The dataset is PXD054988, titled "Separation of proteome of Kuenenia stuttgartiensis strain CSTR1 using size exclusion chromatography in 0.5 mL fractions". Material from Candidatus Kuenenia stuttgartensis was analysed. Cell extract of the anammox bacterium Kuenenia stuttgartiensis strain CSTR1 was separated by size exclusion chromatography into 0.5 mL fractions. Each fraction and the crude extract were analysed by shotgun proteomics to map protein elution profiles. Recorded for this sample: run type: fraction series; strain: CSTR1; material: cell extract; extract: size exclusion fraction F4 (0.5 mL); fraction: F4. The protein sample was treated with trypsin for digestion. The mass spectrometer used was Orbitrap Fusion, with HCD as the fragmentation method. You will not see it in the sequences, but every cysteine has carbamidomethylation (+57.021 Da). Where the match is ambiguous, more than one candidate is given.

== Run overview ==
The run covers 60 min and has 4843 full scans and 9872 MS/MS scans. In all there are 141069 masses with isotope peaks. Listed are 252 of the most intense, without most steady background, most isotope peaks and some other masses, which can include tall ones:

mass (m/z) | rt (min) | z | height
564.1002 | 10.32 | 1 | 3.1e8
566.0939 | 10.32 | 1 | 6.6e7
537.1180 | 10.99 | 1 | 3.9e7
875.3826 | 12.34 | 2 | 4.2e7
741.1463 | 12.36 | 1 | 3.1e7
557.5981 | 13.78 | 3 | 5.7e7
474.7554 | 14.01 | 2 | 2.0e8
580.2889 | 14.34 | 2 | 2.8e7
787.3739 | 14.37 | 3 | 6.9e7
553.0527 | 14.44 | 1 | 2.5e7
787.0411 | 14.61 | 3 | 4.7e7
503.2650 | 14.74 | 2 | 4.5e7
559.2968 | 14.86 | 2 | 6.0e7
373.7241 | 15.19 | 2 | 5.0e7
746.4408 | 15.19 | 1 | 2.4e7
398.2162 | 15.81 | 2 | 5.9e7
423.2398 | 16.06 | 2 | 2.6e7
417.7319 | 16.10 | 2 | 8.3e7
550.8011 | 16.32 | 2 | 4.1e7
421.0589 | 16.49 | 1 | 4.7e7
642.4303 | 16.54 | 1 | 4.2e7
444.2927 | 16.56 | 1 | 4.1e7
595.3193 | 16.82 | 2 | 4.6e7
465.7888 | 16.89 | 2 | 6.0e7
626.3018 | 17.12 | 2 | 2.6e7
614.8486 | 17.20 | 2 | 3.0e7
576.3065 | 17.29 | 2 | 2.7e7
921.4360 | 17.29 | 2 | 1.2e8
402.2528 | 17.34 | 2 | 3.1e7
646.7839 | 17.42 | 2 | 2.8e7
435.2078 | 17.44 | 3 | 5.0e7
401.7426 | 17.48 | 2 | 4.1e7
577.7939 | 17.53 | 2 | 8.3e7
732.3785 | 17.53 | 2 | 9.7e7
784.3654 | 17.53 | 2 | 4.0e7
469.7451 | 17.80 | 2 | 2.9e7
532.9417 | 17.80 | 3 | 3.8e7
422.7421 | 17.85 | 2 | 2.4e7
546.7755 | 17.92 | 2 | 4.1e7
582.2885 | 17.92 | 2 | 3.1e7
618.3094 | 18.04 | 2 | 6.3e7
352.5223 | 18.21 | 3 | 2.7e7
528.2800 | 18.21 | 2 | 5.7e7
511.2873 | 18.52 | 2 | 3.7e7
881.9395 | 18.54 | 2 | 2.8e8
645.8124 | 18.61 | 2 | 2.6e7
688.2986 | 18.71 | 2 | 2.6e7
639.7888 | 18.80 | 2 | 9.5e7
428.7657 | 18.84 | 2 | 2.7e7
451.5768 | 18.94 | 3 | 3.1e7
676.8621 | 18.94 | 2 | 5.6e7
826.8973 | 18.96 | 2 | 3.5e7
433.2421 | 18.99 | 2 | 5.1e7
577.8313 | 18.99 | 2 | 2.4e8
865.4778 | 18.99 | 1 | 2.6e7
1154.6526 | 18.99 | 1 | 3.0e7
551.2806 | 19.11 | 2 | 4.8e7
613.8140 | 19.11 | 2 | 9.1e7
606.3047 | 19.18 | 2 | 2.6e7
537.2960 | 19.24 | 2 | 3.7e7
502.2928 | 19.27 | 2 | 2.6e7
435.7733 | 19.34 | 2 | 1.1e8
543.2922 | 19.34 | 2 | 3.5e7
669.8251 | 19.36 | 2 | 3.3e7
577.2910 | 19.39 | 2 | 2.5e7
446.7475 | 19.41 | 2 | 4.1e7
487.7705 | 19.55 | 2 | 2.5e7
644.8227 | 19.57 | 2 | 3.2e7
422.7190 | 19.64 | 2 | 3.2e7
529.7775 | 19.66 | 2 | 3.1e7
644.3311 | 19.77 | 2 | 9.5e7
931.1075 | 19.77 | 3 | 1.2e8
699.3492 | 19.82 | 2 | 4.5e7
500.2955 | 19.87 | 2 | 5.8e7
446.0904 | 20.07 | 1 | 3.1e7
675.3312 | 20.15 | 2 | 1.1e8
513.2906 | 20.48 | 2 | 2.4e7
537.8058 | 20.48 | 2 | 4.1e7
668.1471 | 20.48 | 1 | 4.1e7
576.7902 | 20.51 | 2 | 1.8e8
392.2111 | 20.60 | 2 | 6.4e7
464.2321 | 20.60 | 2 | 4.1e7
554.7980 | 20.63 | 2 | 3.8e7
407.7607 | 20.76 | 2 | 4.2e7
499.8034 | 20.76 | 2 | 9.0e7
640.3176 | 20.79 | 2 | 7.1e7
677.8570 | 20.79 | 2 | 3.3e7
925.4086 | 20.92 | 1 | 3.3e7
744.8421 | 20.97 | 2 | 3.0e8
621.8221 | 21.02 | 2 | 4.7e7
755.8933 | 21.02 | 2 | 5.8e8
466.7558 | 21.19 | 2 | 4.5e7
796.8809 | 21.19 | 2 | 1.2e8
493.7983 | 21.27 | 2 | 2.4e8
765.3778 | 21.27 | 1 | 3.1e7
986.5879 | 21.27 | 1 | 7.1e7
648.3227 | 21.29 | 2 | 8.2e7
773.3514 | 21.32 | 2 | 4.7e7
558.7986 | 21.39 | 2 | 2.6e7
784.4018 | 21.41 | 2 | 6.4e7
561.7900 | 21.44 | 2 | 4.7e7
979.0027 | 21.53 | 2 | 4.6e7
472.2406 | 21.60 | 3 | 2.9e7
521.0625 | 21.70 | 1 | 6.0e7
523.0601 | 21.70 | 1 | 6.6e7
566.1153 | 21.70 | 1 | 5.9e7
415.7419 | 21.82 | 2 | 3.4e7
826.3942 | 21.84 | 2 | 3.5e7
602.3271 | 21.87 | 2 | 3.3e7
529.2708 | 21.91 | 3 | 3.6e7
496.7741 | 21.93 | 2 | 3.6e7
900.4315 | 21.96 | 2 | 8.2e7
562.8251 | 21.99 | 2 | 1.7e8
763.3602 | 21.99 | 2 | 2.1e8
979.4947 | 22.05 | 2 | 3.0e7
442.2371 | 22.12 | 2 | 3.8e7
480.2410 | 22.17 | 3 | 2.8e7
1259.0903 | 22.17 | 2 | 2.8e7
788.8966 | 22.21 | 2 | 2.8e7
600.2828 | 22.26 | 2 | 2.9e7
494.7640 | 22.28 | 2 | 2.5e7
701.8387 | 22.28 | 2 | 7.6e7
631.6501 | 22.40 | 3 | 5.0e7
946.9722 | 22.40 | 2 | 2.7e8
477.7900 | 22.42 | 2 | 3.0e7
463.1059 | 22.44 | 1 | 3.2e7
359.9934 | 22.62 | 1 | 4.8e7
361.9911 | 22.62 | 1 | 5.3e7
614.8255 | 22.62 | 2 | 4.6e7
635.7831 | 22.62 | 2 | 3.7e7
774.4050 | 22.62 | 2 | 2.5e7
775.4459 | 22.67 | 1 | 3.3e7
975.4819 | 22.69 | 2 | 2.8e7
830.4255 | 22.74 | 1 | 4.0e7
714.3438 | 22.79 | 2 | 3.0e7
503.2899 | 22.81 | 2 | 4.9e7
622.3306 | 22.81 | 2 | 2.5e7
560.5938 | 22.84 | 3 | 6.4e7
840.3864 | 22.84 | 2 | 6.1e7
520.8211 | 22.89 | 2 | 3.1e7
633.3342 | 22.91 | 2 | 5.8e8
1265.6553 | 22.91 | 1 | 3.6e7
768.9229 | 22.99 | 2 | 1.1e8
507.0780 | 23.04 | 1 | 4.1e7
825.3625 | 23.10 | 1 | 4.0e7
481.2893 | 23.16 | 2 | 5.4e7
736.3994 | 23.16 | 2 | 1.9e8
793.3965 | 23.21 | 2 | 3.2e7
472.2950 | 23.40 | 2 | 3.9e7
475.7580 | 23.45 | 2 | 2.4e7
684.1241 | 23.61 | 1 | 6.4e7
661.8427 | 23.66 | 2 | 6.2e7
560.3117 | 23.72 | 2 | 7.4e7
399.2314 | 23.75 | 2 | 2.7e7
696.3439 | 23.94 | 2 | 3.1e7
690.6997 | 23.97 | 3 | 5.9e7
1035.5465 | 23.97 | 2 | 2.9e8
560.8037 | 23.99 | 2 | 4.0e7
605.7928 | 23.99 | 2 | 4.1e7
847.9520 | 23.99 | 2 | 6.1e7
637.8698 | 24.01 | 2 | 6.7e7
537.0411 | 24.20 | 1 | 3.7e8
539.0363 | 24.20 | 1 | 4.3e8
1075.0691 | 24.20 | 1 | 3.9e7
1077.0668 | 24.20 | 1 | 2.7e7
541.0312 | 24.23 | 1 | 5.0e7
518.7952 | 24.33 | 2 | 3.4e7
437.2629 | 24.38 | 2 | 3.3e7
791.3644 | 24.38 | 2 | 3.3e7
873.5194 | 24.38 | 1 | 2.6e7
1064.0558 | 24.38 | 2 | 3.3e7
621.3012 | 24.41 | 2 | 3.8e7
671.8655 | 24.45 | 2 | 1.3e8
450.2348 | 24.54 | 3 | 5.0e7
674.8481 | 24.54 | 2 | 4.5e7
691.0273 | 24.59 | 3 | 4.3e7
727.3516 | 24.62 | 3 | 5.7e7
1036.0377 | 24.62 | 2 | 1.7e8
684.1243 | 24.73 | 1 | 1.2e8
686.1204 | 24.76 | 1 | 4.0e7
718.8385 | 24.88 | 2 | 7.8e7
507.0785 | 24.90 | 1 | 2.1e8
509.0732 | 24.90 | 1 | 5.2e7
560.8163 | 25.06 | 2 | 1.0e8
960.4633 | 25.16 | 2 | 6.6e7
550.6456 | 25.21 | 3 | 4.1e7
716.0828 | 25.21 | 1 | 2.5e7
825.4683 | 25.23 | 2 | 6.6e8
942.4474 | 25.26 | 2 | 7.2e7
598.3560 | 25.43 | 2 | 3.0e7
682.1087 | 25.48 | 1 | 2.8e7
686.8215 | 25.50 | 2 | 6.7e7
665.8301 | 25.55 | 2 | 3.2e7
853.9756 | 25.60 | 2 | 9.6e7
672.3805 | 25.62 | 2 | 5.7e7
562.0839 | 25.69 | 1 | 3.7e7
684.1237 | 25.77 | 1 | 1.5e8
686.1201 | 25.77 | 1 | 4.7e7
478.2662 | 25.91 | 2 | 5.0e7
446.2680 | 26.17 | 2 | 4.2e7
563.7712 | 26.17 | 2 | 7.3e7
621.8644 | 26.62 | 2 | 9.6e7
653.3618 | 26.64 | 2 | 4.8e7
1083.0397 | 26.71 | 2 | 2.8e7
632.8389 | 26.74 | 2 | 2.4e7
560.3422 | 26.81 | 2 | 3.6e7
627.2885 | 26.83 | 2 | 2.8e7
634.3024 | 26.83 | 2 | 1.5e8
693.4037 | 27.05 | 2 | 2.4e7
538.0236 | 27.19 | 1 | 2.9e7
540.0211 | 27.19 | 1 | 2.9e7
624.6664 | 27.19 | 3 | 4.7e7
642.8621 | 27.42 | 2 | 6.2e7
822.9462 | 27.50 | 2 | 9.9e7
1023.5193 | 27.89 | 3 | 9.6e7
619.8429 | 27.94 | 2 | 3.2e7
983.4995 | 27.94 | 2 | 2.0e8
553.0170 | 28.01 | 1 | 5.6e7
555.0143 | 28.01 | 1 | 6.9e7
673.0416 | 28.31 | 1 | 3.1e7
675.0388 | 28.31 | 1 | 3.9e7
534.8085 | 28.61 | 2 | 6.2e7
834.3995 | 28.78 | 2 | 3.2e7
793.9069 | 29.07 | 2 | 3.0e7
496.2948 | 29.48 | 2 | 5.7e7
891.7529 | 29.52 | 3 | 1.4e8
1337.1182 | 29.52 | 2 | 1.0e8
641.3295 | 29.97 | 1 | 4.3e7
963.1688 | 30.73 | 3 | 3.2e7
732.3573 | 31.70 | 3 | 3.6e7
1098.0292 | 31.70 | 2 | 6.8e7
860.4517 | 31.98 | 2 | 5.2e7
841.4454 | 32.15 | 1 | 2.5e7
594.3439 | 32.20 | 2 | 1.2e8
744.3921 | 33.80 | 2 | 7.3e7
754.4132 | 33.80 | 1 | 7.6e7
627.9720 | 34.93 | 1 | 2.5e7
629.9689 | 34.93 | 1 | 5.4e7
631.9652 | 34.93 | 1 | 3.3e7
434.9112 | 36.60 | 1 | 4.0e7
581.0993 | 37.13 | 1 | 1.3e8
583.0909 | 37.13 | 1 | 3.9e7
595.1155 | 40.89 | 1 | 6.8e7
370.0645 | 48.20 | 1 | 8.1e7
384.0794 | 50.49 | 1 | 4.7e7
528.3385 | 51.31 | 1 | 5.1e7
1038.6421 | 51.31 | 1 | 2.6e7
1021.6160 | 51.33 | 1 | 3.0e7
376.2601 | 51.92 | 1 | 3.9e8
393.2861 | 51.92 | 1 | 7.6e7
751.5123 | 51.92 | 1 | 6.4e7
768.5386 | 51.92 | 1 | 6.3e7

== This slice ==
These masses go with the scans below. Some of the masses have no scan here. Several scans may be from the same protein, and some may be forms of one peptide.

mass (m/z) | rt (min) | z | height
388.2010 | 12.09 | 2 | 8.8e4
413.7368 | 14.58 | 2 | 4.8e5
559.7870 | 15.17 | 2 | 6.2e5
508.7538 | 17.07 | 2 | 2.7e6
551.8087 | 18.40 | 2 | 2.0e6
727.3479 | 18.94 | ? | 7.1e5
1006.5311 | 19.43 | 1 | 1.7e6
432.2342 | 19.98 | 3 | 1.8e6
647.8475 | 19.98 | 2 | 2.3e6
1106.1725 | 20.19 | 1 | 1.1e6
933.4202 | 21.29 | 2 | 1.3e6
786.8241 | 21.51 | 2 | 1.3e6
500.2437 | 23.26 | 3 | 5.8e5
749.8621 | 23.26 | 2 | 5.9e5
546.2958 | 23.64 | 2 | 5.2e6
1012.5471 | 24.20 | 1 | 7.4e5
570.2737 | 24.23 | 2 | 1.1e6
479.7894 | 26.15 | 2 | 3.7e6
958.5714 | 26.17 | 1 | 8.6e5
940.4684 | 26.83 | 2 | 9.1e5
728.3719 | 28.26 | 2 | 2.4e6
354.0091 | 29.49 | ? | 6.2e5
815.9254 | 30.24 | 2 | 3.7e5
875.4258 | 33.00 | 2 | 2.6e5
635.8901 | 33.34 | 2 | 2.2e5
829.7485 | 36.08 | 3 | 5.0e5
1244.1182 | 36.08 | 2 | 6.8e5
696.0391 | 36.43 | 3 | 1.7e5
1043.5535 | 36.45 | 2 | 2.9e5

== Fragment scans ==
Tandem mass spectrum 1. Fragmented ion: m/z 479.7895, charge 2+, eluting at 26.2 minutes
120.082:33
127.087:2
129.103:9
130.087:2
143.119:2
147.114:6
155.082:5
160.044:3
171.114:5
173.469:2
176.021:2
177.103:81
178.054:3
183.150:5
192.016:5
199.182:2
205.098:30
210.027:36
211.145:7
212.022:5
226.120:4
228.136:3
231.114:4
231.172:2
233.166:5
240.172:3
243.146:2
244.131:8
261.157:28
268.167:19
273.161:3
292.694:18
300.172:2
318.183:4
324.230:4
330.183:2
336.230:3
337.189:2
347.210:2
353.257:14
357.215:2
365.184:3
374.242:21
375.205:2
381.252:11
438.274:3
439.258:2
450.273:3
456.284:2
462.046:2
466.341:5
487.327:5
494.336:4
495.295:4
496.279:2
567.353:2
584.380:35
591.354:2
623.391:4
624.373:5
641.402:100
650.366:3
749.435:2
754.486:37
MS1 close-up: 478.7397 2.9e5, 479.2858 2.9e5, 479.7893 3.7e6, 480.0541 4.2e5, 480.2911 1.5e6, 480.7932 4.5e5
Peak labels: 147.114 y(1), 261.157 y(2), 374.242 y(3), 487.327 y(4), 584.380 y(5), 292.694 y(5)^2, 641.402 y(6), 754.486 y(7), 205.098 b(2), 318.183 b(3), 375.205 b(4), 129.103 y(1)-H2O, 130.087 y(1)-NH3, 243.146 y(2)-H2O, 244.131 y(2)-NH3, 357.215 y(3)-NH3, 567.353 y(5)-NH3, 624.373 y(6)-NH3, 300.172 b(3)-H2O, 177.103 a(2), 347.210 a(4), 127.087 int. GP-CO, 143.119 int. IG-CO, 155.082 int. GP, 171.114 int. IG, 183.150 int. PL-CO, 211.145 int. PL, 228.136 int. LN, 268.167 int. IGP, 324.230 int. PLL, 381.252 int. IGPL, 438.274 int. PLLN, 120.082 immonium F
Leading candidate: GFIGPLLNK, probability 99%

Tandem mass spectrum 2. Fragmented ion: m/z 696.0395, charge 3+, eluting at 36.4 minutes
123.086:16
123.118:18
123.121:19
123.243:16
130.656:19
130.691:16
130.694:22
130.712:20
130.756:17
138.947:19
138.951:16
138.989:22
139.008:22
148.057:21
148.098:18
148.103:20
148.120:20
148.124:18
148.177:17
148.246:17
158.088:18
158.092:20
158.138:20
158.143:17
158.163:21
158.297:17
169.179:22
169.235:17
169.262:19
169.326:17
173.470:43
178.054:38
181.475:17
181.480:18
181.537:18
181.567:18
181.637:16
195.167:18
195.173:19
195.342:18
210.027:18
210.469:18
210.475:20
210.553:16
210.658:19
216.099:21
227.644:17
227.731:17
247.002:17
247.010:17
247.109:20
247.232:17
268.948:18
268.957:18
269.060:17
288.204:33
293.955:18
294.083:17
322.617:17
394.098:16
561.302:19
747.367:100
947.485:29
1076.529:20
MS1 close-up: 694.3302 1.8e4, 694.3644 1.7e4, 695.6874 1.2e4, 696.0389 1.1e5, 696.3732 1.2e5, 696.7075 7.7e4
Peak labels: 288.204 y(2), 561.302 y(5), 747.367 y(7), 947.485 y(9), 1076.529 y(10), 216.099 b(2), 158.092 y(1)-NH3
Leading candidate: TNAPIVSTIIESLGETGDLR, probability 90%

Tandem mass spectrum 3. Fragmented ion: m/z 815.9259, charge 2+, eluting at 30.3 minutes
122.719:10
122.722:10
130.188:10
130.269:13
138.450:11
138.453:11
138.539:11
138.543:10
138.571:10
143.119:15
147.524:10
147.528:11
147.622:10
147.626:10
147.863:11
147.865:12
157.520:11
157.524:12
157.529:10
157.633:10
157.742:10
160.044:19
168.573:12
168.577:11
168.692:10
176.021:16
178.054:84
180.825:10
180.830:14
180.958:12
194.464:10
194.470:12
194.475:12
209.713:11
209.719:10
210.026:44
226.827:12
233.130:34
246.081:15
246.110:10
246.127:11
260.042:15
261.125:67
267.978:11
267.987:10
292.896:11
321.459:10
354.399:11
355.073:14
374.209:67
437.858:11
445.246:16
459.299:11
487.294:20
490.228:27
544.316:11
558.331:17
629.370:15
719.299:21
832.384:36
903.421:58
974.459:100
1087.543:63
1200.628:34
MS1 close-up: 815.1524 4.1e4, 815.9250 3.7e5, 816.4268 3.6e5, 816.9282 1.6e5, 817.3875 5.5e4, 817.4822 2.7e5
Peak labels: 490.228 y(4), 719.299 y(6), 832.384 y(7), 903.421 y(8), 974.459 y(9), 1087.543 y(10), 1200.628 y(11), 544.316 b(5), 143.119 a(2), 374.209 int. PYL, 487.294 int. PYLI, 558.331 int. PYLIA, 629.370 int. PYLIAA
Leading candidate: AVPYLIAALNDGEER, probability 99%

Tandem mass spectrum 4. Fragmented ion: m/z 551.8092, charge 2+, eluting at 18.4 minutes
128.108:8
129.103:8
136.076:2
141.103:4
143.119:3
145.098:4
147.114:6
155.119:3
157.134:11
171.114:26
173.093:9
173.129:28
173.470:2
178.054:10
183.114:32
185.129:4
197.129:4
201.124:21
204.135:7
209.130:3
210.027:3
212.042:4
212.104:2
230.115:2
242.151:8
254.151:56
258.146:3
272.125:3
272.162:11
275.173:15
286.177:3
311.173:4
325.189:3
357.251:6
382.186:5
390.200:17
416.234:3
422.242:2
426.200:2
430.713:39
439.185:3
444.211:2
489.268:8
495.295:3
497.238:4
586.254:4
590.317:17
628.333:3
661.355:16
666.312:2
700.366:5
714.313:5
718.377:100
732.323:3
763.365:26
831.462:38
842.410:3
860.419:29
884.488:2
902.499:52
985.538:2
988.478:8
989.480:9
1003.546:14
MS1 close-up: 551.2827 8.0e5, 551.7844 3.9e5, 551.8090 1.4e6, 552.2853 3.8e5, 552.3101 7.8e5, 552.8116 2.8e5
Peak labels: 147.114 y(1), 204.135 y(2), 275.173 y(3), 390.200 y(4), 489.268 y(5), 590.317 y(6), 661.355 y(7), 718.377 y(8), 831.462 y(9), 416.234 y(9)^2, 902.499 y(10), 1003.546 y(11), 201.124 b(2), 272.162 b(3), 129.103 y(1)-H2O, 258.146 y(3)-NH3, 700.366 y(8)-H2O, 884.488 y(10)-H2O, 985.538 y(11)-H2O, 183.114 b(2)-H2O, 254.151 b(3)-H2O, 495.295 b(6)-H2O, 173.129 a(2), 145.098 int. TA-CO, 157.134 int. AL-CO, 173.093 int. TA, 185.129 int. AL, 212.104 int. GAT-H2O, 230.115 int. GAT, 286.177 int. TAL
Leading candidate: VTALGATVDAGK, probability 99%
Likely co-fragmented peptide: IGAPPDEFQK, 2+, precursor 551.28. Ions: 171.114 b(2), 242.151 b(3), 422.242 y(3), 666.312 y(5), 763.365 y(6), 860.419 y(7), 988.478 y(9)

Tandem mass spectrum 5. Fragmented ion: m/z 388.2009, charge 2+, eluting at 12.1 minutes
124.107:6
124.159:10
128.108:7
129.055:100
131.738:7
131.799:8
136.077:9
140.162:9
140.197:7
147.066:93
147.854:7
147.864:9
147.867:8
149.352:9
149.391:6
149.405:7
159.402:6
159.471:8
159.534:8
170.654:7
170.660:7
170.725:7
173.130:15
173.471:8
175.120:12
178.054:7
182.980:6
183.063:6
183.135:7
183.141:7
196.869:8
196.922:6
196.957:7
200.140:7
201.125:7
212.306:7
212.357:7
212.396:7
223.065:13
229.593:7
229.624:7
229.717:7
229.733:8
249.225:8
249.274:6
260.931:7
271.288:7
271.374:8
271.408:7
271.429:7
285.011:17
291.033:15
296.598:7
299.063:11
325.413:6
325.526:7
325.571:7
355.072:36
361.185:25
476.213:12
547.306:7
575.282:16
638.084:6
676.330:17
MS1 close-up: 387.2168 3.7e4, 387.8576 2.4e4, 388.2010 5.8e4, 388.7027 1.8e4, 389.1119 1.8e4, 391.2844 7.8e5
Peak labels: 175.120 y(1), 361.185 y(3), 476.213 y(4), 575.282 y(5), 676.330 y(6), 201.125 b(2), 173.130 a(2)
Leading candidate: VTVDGER, probability 90%

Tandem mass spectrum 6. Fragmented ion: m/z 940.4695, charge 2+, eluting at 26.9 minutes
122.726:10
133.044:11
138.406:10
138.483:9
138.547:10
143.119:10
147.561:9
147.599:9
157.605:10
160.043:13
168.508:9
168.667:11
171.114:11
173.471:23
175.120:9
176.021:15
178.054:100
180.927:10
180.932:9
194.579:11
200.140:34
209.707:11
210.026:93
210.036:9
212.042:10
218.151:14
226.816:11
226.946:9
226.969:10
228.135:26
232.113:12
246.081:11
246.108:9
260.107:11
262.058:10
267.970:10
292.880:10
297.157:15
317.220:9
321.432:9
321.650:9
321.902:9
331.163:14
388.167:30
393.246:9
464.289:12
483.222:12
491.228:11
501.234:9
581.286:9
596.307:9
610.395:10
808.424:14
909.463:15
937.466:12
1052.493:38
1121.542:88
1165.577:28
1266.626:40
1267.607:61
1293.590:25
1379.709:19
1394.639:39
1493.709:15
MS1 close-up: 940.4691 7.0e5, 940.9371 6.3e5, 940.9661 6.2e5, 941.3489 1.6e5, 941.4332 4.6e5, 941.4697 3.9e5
Peak labels: 218.151 y(2), 317.220 y(3), 464.289 y(4), 808.424 y(7), 937.466 y(8), 1052.493 y(9), 1165.577 y(10), 1266.626 y(11), 1379.709 y(12), 171.114 b(2), 228.135 b(3), 501.234 b(6), 297.157 b(4)-H2O, 483.222 b(6)-H2O, 596.307 b(7)-H2O, 143.119 a(2), 200.140 a(3)
Leading candidate: GLGSGELTLDESQEFVAK, probability 99%

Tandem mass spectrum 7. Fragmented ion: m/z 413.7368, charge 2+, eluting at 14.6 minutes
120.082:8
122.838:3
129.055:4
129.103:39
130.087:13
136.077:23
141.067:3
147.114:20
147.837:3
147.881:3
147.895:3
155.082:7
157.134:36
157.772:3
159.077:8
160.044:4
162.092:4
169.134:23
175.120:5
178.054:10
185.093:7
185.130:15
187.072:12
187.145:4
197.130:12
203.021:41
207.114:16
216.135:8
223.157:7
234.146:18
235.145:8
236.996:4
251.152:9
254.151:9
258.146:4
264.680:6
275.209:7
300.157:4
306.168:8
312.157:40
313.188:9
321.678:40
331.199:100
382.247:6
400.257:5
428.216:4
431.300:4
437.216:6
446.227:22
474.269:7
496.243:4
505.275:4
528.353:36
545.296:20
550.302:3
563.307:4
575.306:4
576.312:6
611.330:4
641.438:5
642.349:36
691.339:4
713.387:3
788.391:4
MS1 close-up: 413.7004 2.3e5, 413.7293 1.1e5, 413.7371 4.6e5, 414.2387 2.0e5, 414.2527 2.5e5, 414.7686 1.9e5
Peak labels: 147.114 y(1), 234.146 y(2), 331.199 y(3), 446.227 y(4), 545.296 y(5), 642.349 y(6), 321.678 y(6)^2, 713.387 y(7), 185.130 b(2), 129.103 y(1)-H2O, 130.087 y(1)-NH3, 216.135 y(2)-H2O, 313.188 y(3)-H2O, 428.216 y(4)-H2O, 157.134 a(2), 169.134 int. PV-CO, 185.093 int. PS, 197.130 int. PV, 312.157 int. PVD, 496.243 int. PVDPS
Leading candidate: LAPVDPSK, probability 99%
Likely co-fragmented peptide: GEIPGVKK, 2+, precursor 414.25. Ions: 187.072 b(2), 275.209 y(2), 300.157 b(3), 431.300 y(4), 528.353 y(5), 641.438 y(6)

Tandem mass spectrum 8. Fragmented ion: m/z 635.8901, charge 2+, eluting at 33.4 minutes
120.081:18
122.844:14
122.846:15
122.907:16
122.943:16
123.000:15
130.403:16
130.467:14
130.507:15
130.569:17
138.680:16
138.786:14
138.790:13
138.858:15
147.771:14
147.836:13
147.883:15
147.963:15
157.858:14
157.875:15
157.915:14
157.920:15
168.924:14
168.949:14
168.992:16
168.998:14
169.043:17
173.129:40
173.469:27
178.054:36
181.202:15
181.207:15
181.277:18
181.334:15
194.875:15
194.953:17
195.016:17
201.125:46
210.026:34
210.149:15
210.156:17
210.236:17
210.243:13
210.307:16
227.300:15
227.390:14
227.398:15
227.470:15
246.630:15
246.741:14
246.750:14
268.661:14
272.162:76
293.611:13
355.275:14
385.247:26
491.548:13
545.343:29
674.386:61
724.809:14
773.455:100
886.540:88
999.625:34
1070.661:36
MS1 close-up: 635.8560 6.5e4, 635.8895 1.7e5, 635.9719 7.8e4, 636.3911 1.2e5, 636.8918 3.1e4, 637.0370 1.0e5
Peak labels: 545.343 y(5), 674.386 y(6), 773.455 y(7), 886.540 y(8), 999.625 y(9), 1070.661 y(10), 201.125 b(2), 272.162 b(3), 385.247 b(4), 173.129 a(2)
Leading candidate: SLALLVESGLLR, probability 99%

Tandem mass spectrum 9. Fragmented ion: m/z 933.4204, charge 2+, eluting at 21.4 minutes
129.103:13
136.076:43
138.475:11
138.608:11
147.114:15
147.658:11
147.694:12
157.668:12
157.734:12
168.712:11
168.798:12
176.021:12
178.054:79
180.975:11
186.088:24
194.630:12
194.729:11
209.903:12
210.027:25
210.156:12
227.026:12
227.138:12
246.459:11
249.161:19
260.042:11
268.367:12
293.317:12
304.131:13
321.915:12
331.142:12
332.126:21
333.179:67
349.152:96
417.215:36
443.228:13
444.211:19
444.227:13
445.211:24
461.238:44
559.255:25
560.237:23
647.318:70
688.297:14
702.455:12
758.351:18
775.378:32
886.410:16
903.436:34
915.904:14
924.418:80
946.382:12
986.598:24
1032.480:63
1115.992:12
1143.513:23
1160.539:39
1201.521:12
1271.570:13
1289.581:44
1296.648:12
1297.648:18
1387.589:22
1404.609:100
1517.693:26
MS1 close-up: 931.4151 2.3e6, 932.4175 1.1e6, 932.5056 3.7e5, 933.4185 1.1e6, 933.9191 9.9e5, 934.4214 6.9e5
Peak labels: 147.114 y(1), 333.179 y(3), 461.238 y(4), 647.318 y(5), 775.378 y(6), 903.436 y(7), 1032.480 y(8), 1160.539 y(9), 1289.581 y(10), 1404.609 y(11), 1517.693 y(12), 186.088 b(2), 349.152 b(3), 129.103 y(1)-H2O, 443.228 y(4)-H2O, 444.211 y(4)-NH3, 758.351 y(6)-NH3, 886.410 y(7)-NH3, 1143.513 y(9)-NH3, 1271.570 y(10)-H2O, 331.142 b(3)-H2O, 332.126 b(3)-NH3, 444.227 b(4)-H2O, 445.211 b(4)-NH3, 559.255 b(5)-H2O, 560.237 b(5)-NH3, 688.297 b(6)-H2O, 946.382 b(8)-NH3, 1201.521 b(10)-H2O, 1387.589 b(11)-H2O, 924.418 precursor-H2O^2, 136.076 immonium Y
Leading candidate: QGYIDEQEQQWQGEK, probability 99%

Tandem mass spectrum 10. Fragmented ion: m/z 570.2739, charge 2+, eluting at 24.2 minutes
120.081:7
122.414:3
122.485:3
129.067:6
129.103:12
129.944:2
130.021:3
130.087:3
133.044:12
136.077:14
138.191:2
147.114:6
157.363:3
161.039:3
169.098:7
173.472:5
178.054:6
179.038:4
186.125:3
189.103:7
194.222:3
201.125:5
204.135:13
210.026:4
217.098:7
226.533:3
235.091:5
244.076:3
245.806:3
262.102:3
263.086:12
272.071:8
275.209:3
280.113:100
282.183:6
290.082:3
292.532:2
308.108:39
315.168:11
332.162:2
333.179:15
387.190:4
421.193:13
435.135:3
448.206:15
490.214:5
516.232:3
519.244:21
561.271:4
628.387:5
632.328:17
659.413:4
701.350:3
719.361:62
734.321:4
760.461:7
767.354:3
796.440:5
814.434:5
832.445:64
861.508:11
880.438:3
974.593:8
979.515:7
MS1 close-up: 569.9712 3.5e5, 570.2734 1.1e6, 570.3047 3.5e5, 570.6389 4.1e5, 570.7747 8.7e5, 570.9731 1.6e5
Peak labels: 147.114 y(1), 204.135 y(2), 333.179 y(3), 448.206 y(4), 519.244 y(5), 632.328 y(6), 719.361 y(7), 832.445 y(8), 979.515 y(9), 308.108 b(2), 421.193 b(3), 129.103 y(1)-H2O, 130.087 y(1)-NH3, 186.125 y(2)-H2O, 315.168 y(3)-H2O, 701.350 y(7)-H2O, 814.434 y(8)-H2O, 490.214 b(4)-H2O, 133.044 a(1), 280.113 a(2), 561.271 precursor-H2O^2, 201.125 int. LS, 387.190 int. SLAD, 120.081 immonium F
Leading candidate: CFLSLADEGK, probability 99%

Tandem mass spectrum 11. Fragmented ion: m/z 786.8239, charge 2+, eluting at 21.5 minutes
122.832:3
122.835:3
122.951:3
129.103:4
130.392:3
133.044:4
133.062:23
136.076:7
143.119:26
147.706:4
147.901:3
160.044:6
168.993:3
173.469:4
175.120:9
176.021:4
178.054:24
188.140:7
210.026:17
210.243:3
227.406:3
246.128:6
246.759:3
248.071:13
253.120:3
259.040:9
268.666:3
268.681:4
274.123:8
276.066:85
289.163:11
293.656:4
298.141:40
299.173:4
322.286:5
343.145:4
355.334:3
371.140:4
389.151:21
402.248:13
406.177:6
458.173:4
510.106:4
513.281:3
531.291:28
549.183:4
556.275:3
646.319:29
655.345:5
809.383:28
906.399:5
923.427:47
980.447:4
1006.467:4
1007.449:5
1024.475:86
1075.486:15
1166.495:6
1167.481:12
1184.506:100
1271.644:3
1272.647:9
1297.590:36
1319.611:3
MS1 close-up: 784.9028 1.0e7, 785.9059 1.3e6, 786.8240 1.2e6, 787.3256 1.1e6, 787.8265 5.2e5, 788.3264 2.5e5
Peak labels: 175.120 y(1), 289.163 y(2), 402.248 y(3), 531.291 y(4), 646.319 y(5), 809.383 y(6), 923.427 y(7), 1024.475 y(8), 1184.506 y(9), 1297.590 y(10), 276.066 b(2), 389.151 b(3), 549.183 b(4), 513.281 y(4)-H2O, 906.399 y(7)-NH3, 1006.467 y(8)-H2O, 1007.449 y(8)-NH3, 1166.495 y(9)-H2O, 1167.481 y(9)-NH3, 371.140 b(3)-H2O, 248.071 a(2), 246.128 int. CL-CO, 274.123 int. CL, 133.044 immonium C(cam), 136.076 immonium Y
Leading candidate: DCLCTNYDELNR, probability 99%

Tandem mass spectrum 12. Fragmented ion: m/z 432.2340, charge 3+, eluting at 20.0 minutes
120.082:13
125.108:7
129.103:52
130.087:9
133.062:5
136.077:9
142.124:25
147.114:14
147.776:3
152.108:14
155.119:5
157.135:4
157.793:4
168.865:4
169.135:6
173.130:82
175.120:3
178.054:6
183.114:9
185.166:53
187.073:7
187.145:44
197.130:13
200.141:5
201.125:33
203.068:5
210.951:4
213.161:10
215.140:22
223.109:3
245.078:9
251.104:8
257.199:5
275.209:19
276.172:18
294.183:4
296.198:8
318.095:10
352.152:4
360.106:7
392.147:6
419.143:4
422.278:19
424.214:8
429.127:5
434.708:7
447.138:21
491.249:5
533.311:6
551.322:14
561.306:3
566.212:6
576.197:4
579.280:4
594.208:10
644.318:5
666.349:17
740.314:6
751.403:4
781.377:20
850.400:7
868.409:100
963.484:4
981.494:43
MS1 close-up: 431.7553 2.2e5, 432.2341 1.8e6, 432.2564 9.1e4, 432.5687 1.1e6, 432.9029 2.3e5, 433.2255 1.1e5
Peak labels: 147.114 y(1), 275.209 y(2), 422.278 y(3), 551.322 y(4), 666.349 y(5), 781.377 y(6), 868.409 y(7), 434.708 y(7)^2, 981.494 y(8), 491.249 y(8)^2, 215.140 b(2), 129.103 y(1)-H2O, 130.087 y(1)-NH3, 257.199 y(2)-H2O, 533.311 y(4)-H2O, 850.400 y(7)-H2O, 963.484 y(8)-H2O, 197.130 b(2)-H2O, 296.198 b(3)-H2O, 187.145 a(2), 173.130 int. TV-CO, 183.114 int. TV-H2O, 185.166 int. VI-CO, 201.125 int. TV, 203.068 int. SD, 213.161 int. VI, 245.078 int. DE, 276.172 int. FK, 318.095 int. SDD, 360.106 int. DDE, 392.147 int. DEF, 447.138 int. SDDE, 120.082 immonium F
Leading candidate: LTVISDDEFKK, probability 99%

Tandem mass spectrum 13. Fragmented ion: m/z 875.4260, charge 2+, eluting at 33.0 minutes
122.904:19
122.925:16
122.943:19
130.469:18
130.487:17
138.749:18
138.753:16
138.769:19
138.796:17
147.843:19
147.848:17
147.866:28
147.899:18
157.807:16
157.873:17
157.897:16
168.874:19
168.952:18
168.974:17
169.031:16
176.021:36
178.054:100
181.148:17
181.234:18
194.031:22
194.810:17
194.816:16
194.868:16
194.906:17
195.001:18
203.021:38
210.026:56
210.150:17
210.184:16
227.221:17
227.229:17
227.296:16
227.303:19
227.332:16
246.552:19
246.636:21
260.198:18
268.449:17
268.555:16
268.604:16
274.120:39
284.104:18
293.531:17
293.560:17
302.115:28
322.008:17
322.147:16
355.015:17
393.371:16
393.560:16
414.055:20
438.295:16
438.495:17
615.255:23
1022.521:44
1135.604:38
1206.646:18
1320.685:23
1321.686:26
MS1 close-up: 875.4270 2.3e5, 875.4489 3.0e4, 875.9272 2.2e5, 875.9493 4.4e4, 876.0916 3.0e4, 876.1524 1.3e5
Peak labels: 260.198 y(2), 1022.521 y(8), 1135.604 y(9), 1206.646 y(10), 1320.685 y(11), 302.115 b(2), 615.255 b(5), 284.104 b(2)-H2O, 274.120 a(2), 1321.686 y(11) M+1
Leading candidate: DWQNALNNYEEILK, probability 90%

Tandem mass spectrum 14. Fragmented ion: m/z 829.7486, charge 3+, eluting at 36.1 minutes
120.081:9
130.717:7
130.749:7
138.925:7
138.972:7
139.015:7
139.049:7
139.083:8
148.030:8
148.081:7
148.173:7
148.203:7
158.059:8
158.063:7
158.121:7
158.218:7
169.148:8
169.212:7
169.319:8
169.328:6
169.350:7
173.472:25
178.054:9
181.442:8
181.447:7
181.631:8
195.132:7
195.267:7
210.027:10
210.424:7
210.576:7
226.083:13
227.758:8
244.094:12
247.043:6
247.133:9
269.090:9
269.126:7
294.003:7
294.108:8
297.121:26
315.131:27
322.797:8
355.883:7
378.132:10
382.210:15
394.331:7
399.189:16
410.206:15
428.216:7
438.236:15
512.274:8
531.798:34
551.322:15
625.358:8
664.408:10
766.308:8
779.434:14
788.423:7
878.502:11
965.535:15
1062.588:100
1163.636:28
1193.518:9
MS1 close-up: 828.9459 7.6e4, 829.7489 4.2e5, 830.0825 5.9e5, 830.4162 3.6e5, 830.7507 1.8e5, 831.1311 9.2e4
Peak labels: 438.236 y(3), 551.322 y(4), 664.408 y(5), 779.434 y(6), 878.502 y(7), 965.535 y(8), 1062.588 y(9), 531.798 y(9)^2, 1163.636 y(10), 244.094 b(2), 315.131 b(3), 428.216 b(4), 226.083 b(2)-H2O, 297.121 b(3)-H2O, 410.206 b(4)-H2O, 1193.518 b(11)-H2O, 378.132 int. FDD, 399.189 int. PSVD, 512.274 int. PSVDI, 625.358 int. PSVDIL, 120.081 immonium F
Leading candidate: ENALFDDFTGTLTPSVDILYQK, probability 99%

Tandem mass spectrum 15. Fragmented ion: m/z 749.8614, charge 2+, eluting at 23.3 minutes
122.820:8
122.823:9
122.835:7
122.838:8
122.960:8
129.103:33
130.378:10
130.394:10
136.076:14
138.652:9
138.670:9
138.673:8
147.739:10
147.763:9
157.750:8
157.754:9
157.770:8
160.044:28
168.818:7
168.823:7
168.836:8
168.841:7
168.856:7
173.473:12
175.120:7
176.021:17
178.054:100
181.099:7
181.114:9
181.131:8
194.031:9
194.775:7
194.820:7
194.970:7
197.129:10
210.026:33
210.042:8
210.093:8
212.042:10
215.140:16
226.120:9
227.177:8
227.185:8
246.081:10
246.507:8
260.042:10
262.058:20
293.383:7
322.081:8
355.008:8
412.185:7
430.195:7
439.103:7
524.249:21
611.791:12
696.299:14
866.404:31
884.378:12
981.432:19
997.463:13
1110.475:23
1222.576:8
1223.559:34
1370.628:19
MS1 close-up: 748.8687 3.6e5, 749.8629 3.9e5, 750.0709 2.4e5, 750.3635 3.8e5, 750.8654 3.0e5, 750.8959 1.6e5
Peak labels: 175.120 y(1), 524.249 y(4), 696.299 y(6), 866.404 y(8), 981.432 y(9), 1110.475 y(10), 1223.559 y(11), 1370.628 y(12), 136.076 immonium Y
Leading candidate: KFLEDGIGDGYER, probability 99%

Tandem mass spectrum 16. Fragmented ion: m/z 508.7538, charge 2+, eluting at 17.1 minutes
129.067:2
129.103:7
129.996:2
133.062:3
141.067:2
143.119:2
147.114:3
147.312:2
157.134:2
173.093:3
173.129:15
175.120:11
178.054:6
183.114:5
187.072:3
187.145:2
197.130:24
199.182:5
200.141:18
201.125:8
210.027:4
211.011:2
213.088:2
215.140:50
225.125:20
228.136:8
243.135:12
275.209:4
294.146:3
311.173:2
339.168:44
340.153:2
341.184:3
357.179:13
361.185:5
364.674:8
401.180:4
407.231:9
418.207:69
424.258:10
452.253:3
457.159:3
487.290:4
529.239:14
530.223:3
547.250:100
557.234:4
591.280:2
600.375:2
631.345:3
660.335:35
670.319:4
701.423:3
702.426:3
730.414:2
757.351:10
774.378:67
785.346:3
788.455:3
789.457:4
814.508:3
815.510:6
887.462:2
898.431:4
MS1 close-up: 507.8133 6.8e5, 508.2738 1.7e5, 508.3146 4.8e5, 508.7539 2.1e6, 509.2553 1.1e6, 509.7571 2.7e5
Peak labels: 175.120 y(1), 361.185 y(3), 418.207 y(4), 547.250 y(5), 660.335 y(6), 774.378 y(7), 887.462 y(8), 243.135 b(2), 357.179 b(3), 401.180 y(4)-NH3, 529.239 y(5)-H2O, 530.223 y(5)-NH3, 757.351 y(7)-NH3, 225.125 b(2)-H2O, 339.168 b(3)-H2O, 340.153 b(3)-NH3, 452.253 b(4)-H2O, 215.140 a(2), 187.072 int. EG, 200.141 int. LN-CO, 228.136 int. LN
Leading candidate: ELNIEGGER, probability 99%

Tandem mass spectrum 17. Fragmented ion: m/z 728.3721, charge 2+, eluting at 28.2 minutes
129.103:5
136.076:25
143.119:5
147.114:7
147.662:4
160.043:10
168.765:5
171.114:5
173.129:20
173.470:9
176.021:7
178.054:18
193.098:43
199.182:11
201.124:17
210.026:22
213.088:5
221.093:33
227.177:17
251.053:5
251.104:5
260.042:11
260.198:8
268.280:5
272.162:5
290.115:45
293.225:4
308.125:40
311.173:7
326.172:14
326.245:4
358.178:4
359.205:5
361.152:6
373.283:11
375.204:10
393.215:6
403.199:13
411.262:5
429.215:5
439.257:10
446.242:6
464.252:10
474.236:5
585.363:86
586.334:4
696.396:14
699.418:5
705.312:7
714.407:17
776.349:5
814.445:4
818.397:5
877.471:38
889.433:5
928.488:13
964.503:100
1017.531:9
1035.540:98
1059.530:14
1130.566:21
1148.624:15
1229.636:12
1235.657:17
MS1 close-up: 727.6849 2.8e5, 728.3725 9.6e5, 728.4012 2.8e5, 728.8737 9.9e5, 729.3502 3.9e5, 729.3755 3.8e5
Peak labels: 147.114 y(1), 260.198 y(2), 373.283 y(3), 585.363 y(5), 714.407 y(6), 877.471 y(7), 964.503 y(8), 1035.540 y(9), 1148.624 y(10), 1235.657 y(11), 221.093 b(2), 308.125 b(3), 129.103 y(1)-H2O, 696.396 y(6)-H2O, 1017.531 y(9)-H2O, 290.115 b(3)-H2O, 403.199 b(4)-H2O, 474.236 b(5)-H2O, 193.098 a(2), 173.129 int. SL-CO, 201.124 int. SL, 213.088 int. PD, 251.104 int. YS, 272.162 int. SLA, 326.172 int. PDL, 439.257 int. PDLL, 136.076 immonium Y
Leading candidate: GYSLASYEPDLLK, probability 99%
Likely co-fragmented peptide: ILVAMNDLNLSPR, 2+, precursor 728.40. Ions: 227.177 b(2), 326.245 b(3), 359.205 y(3), 586.334 y(5), 699.418 y(6), 814.445 y(7), 928.488 y(8), 1059.530 y(9), 1130.566 y(10), 1229.636 y(11)

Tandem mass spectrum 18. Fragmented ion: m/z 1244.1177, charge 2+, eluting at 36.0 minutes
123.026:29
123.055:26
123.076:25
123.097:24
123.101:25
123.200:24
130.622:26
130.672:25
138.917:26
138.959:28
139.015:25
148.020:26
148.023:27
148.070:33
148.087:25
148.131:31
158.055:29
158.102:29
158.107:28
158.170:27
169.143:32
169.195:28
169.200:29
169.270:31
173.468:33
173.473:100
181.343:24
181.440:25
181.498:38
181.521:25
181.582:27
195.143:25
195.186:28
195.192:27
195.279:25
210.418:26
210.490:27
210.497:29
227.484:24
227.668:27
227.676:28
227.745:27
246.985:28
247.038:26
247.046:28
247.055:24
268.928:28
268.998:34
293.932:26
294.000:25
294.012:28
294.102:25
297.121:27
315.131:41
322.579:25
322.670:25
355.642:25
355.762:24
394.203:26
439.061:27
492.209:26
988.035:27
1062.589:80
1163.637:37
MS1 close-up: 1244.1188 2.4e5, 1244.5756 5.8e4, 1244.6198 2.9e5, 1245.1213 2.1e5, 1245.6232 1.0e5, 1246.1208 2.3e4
Same neutral mass as scan 14, in a different charge state and at about the same time. The peaks in common include that scan's b(3), y(9) and y(10).
Peak labels: 1062.589 y(9), 1163.637 y(10), 315.131 b(3), 297.121 b(3)-H2O
Leading candidate: ENALFDDFTGTLTPSVDILYQK, probability 60%

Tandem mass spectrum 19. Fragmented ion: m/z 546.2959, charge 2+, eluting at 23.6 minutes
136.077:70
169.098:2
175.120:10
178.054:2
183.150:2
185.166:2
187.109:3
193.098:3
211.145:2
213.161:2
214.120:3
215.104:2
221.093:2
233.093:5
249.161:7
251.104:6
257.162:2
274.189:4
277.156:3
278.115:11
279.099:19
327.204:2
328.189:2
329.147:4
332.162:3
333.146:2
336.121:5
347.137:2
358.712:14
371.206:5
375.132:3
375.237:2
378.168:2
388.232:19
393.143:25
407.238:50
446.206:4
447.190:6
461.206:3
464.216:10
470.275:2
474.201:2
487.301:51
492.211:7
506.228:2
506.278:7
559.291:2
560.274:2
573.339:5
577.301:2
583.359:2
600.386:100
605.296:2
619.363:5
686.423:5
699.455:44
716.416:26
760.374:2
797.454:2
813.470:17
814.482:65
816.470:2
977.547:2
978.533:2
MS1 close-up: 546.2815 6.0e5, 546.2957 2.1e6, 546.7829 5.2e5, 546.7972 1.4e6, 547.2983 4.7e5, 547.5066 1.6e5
Peak labels: no assignments
Leading candidate: not identified

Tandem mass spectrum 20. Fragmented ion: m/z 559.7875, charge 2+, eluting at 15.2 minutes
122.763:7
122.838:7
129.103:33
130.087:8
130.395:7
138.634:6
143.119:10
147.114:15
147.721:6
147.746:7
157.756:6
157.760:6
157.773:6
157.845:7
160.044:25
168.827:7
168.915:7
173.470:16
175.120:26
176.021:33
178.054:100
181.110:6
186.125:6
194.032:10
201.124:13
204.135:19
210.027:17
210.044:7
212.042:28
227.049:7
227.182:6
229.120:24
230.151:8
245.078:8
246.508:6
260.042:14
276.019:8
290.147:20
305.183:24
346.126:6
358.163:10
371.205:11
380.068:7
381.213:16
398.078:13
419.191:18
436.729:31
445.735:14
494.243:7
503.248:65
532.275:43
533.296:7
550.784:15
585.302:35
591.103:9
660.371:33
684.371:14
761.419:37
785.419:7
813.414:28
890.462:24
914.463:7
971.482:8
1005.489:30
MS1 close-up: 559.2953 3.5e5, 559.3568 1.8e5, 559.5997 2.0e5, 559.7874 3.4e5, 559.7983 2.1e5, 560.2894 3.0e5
Peak labels: 175.120 y(1), 290.147 y(2), 419.191 y(3), 532.275 y(4), 660.371 y(5), 761.419 y(6), 381.213 y(6)^2, 890.462 y(7), 445.735 y(7)^2, 1005.489 y(8), 503.248 y(8)^2, 229.120 b(2), 358.163 b(3), 436.729 y(7)-H2O^2, 494.243 y(8)-H2O^2, 201.124 a(2), 550.784 precursor-H2O^2, 346.126 int. DET
Leading candidate: IDETKLEDR, probability 99%
Likely co-fragmented peptide: RVDVDVETGK, 2+, precursor 559.30. Ions: 147.114 y(1), 204.135 y(2), 305.183 y(3), 371.205 b(3), 533.296 y(5), 585.302 b(5), 684.371 b(6), 813.414 b(7), 914.463 b(8), 971.482 b(9)

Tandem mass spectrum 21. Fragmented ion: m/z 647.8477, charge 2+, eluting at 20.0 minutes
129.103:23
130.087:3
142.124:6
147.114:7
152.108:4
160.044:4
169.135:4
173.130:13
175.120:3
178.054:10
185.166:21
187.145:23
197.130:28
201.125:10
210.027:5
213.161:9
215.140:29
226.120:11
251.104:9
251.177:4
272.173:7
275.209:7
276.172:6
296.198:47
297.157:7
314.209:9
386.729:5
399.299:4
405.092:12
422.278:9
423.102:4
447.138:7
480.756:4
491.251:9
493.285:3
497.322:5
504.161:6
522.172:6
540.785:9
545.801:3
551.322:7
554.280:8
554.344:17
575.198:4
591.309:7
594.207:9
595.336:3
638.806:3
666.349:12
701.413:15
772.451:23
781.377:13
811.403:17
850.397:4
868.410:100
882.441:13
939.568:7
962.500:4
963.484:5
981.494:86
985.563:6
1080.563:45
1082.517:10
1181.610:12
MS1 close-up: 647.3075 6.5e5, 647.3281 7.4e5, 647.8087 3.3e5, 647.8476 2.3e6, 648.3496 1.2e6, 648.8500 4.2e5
Same neutral mass as scan 12, in a different charge state and at about the same time. The peaks in common include that scan's y(2), y(3), y(4), y(5), y(6), y(7), y(8) and y(8)^2.
Peak labels: 147.114 y(1), 275.209 y(2), 422.278 y(3), 551.322 y(4), 666.349 y(5), 781.377 y(6), 868.410 y(7), 981.494 y(8), 491.251 y(8)^2, 1080.563 y(9), 540.785 y(9)^2, 1181.610 y(10), 591.309 y(10)^2, 215.140 b(2), 314.209 b(3), 129.103 y(1)-H2O, 130.087 y(1)-NH3, 850.397 y(7)-H2O, 963.484 y(8)-H2O, 197.130 b(2)-H2O, 296.198 b(3)-H2O, 187.145 a(2), 173.130 int. TV-CO, 185.166 int. VI-CO, 201.125 int. TV, 213.161 int. VI, 276.172 int. FK, 447.138 int. SDDE
Leading candidate: LTVISDDEFKK, probability 99%

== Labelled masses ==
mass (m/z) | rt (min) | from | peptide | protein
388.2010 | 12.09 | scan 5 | VTVDGER | rluB
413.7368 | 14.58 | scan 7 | LAPVDPSK | NqrF
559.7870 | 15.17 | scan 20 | IDETKLEDR | Uncharacterized protein (Q1PY77)
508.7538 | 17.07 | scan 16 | ELNIEGGER | NqrF
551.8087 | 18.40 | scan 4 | VTALGATVDAGK | rluB
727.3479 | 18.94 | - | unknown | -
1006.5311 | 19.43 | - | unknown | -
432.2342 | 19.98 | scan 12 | LTVISDDEFKK | NqrF
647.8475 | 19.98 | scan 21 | LTVISDDEFKK | NqrF
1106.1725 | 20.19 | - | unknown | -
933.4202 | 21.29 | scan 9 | QGYIDEQEQQWQGEK | NqrF
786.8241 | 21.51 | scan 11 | DCLCTNYDELNR | rluB
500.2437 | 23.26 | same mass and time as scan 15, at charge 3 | KFLEDGIGDGYER | NqrF
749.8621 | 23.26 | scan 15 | KFLEDGIGDGYER | NqrF
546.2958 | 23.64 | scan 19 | unknown | -
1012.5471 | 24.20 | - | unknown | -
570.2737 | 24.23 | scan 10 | CFLSLADEGK | NqrF
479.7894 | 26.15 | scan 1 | GFIGPLLNK | NqrF
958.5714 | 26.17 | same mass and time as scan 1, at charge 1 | GFIGPLLNK | NqrF
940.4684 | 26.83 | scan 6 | GLGSGELTLDESQEFVAK | Uncharacterized protein (Q1PY77)
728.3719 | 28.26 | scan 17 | GYSLASYEPDLLK | NqrF
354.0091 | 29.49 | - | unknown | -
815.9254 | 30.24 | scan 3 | AVPYLIAALNDGEER | Uncharacterized protein (A0A2C9CDT9)
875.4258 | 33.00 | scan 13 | DWQNALNNYEEILK | Uncharacterized protein (A0A2C9CDT9)
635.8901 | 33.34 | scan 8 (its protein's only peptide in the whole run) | SLALLVESGLLR | fur (rests on one peptide)
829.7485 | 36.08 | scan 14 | ENALFDDFTGTLTPSVDILYQK | NqrF
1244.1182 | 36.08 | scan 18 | ENALFDDFTGTLTPSVDILYQK (uncertain) | NqrF, if the peptide is right
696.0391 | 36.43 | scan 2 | TNAPIVSTIIESLGETGDLR | Uncharacterized protein (A0A2C9CDT9)
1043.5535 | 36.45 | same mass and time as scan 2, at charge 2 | TNAPIVSTIIESLGETGDLR | Uncharacterized protein (A0A2C9CDT9)

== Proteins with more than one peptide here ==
- Scans 1, 7, 9, 10, 12, 14, 15, 16, 17 and 21: 9 peptides of Putative Na(+)-translocating NADH-quinone reductase subunit F (NqrF, Q1Q254, Kuenenia stuttgartiensis). These scans cover residues 38-57, 111-123, 224-236, 241-248, 382-391, 397-420 and 455-476 of its 545 residues. Scan 18 may belong here too.
- Scans 2, 3 and 13: 3 peptides of Uncharacterized protein (glpQ_2, A0A2C9CDT9, Kuenenia stuttgartiensis). These scans cover residues 377-396, 428-442 and 577-590 of its 691 residues.
- Scans 4, 5 and 11: 3 peptides of Pseudouridine synthase (rluB, Q1Q1Q0, Kuenenia stuttgartiensis). These scans cover residues 29-47 and 72-83 of its 260 residues.
- Scans 6 and 20: 2 peptides of Uncharacterized protein (KsCSTR_12340, Q1PY77, Kuenenia stuttgartiensis). These scans cover residues 60-77 and 122-130 of its 198 residues.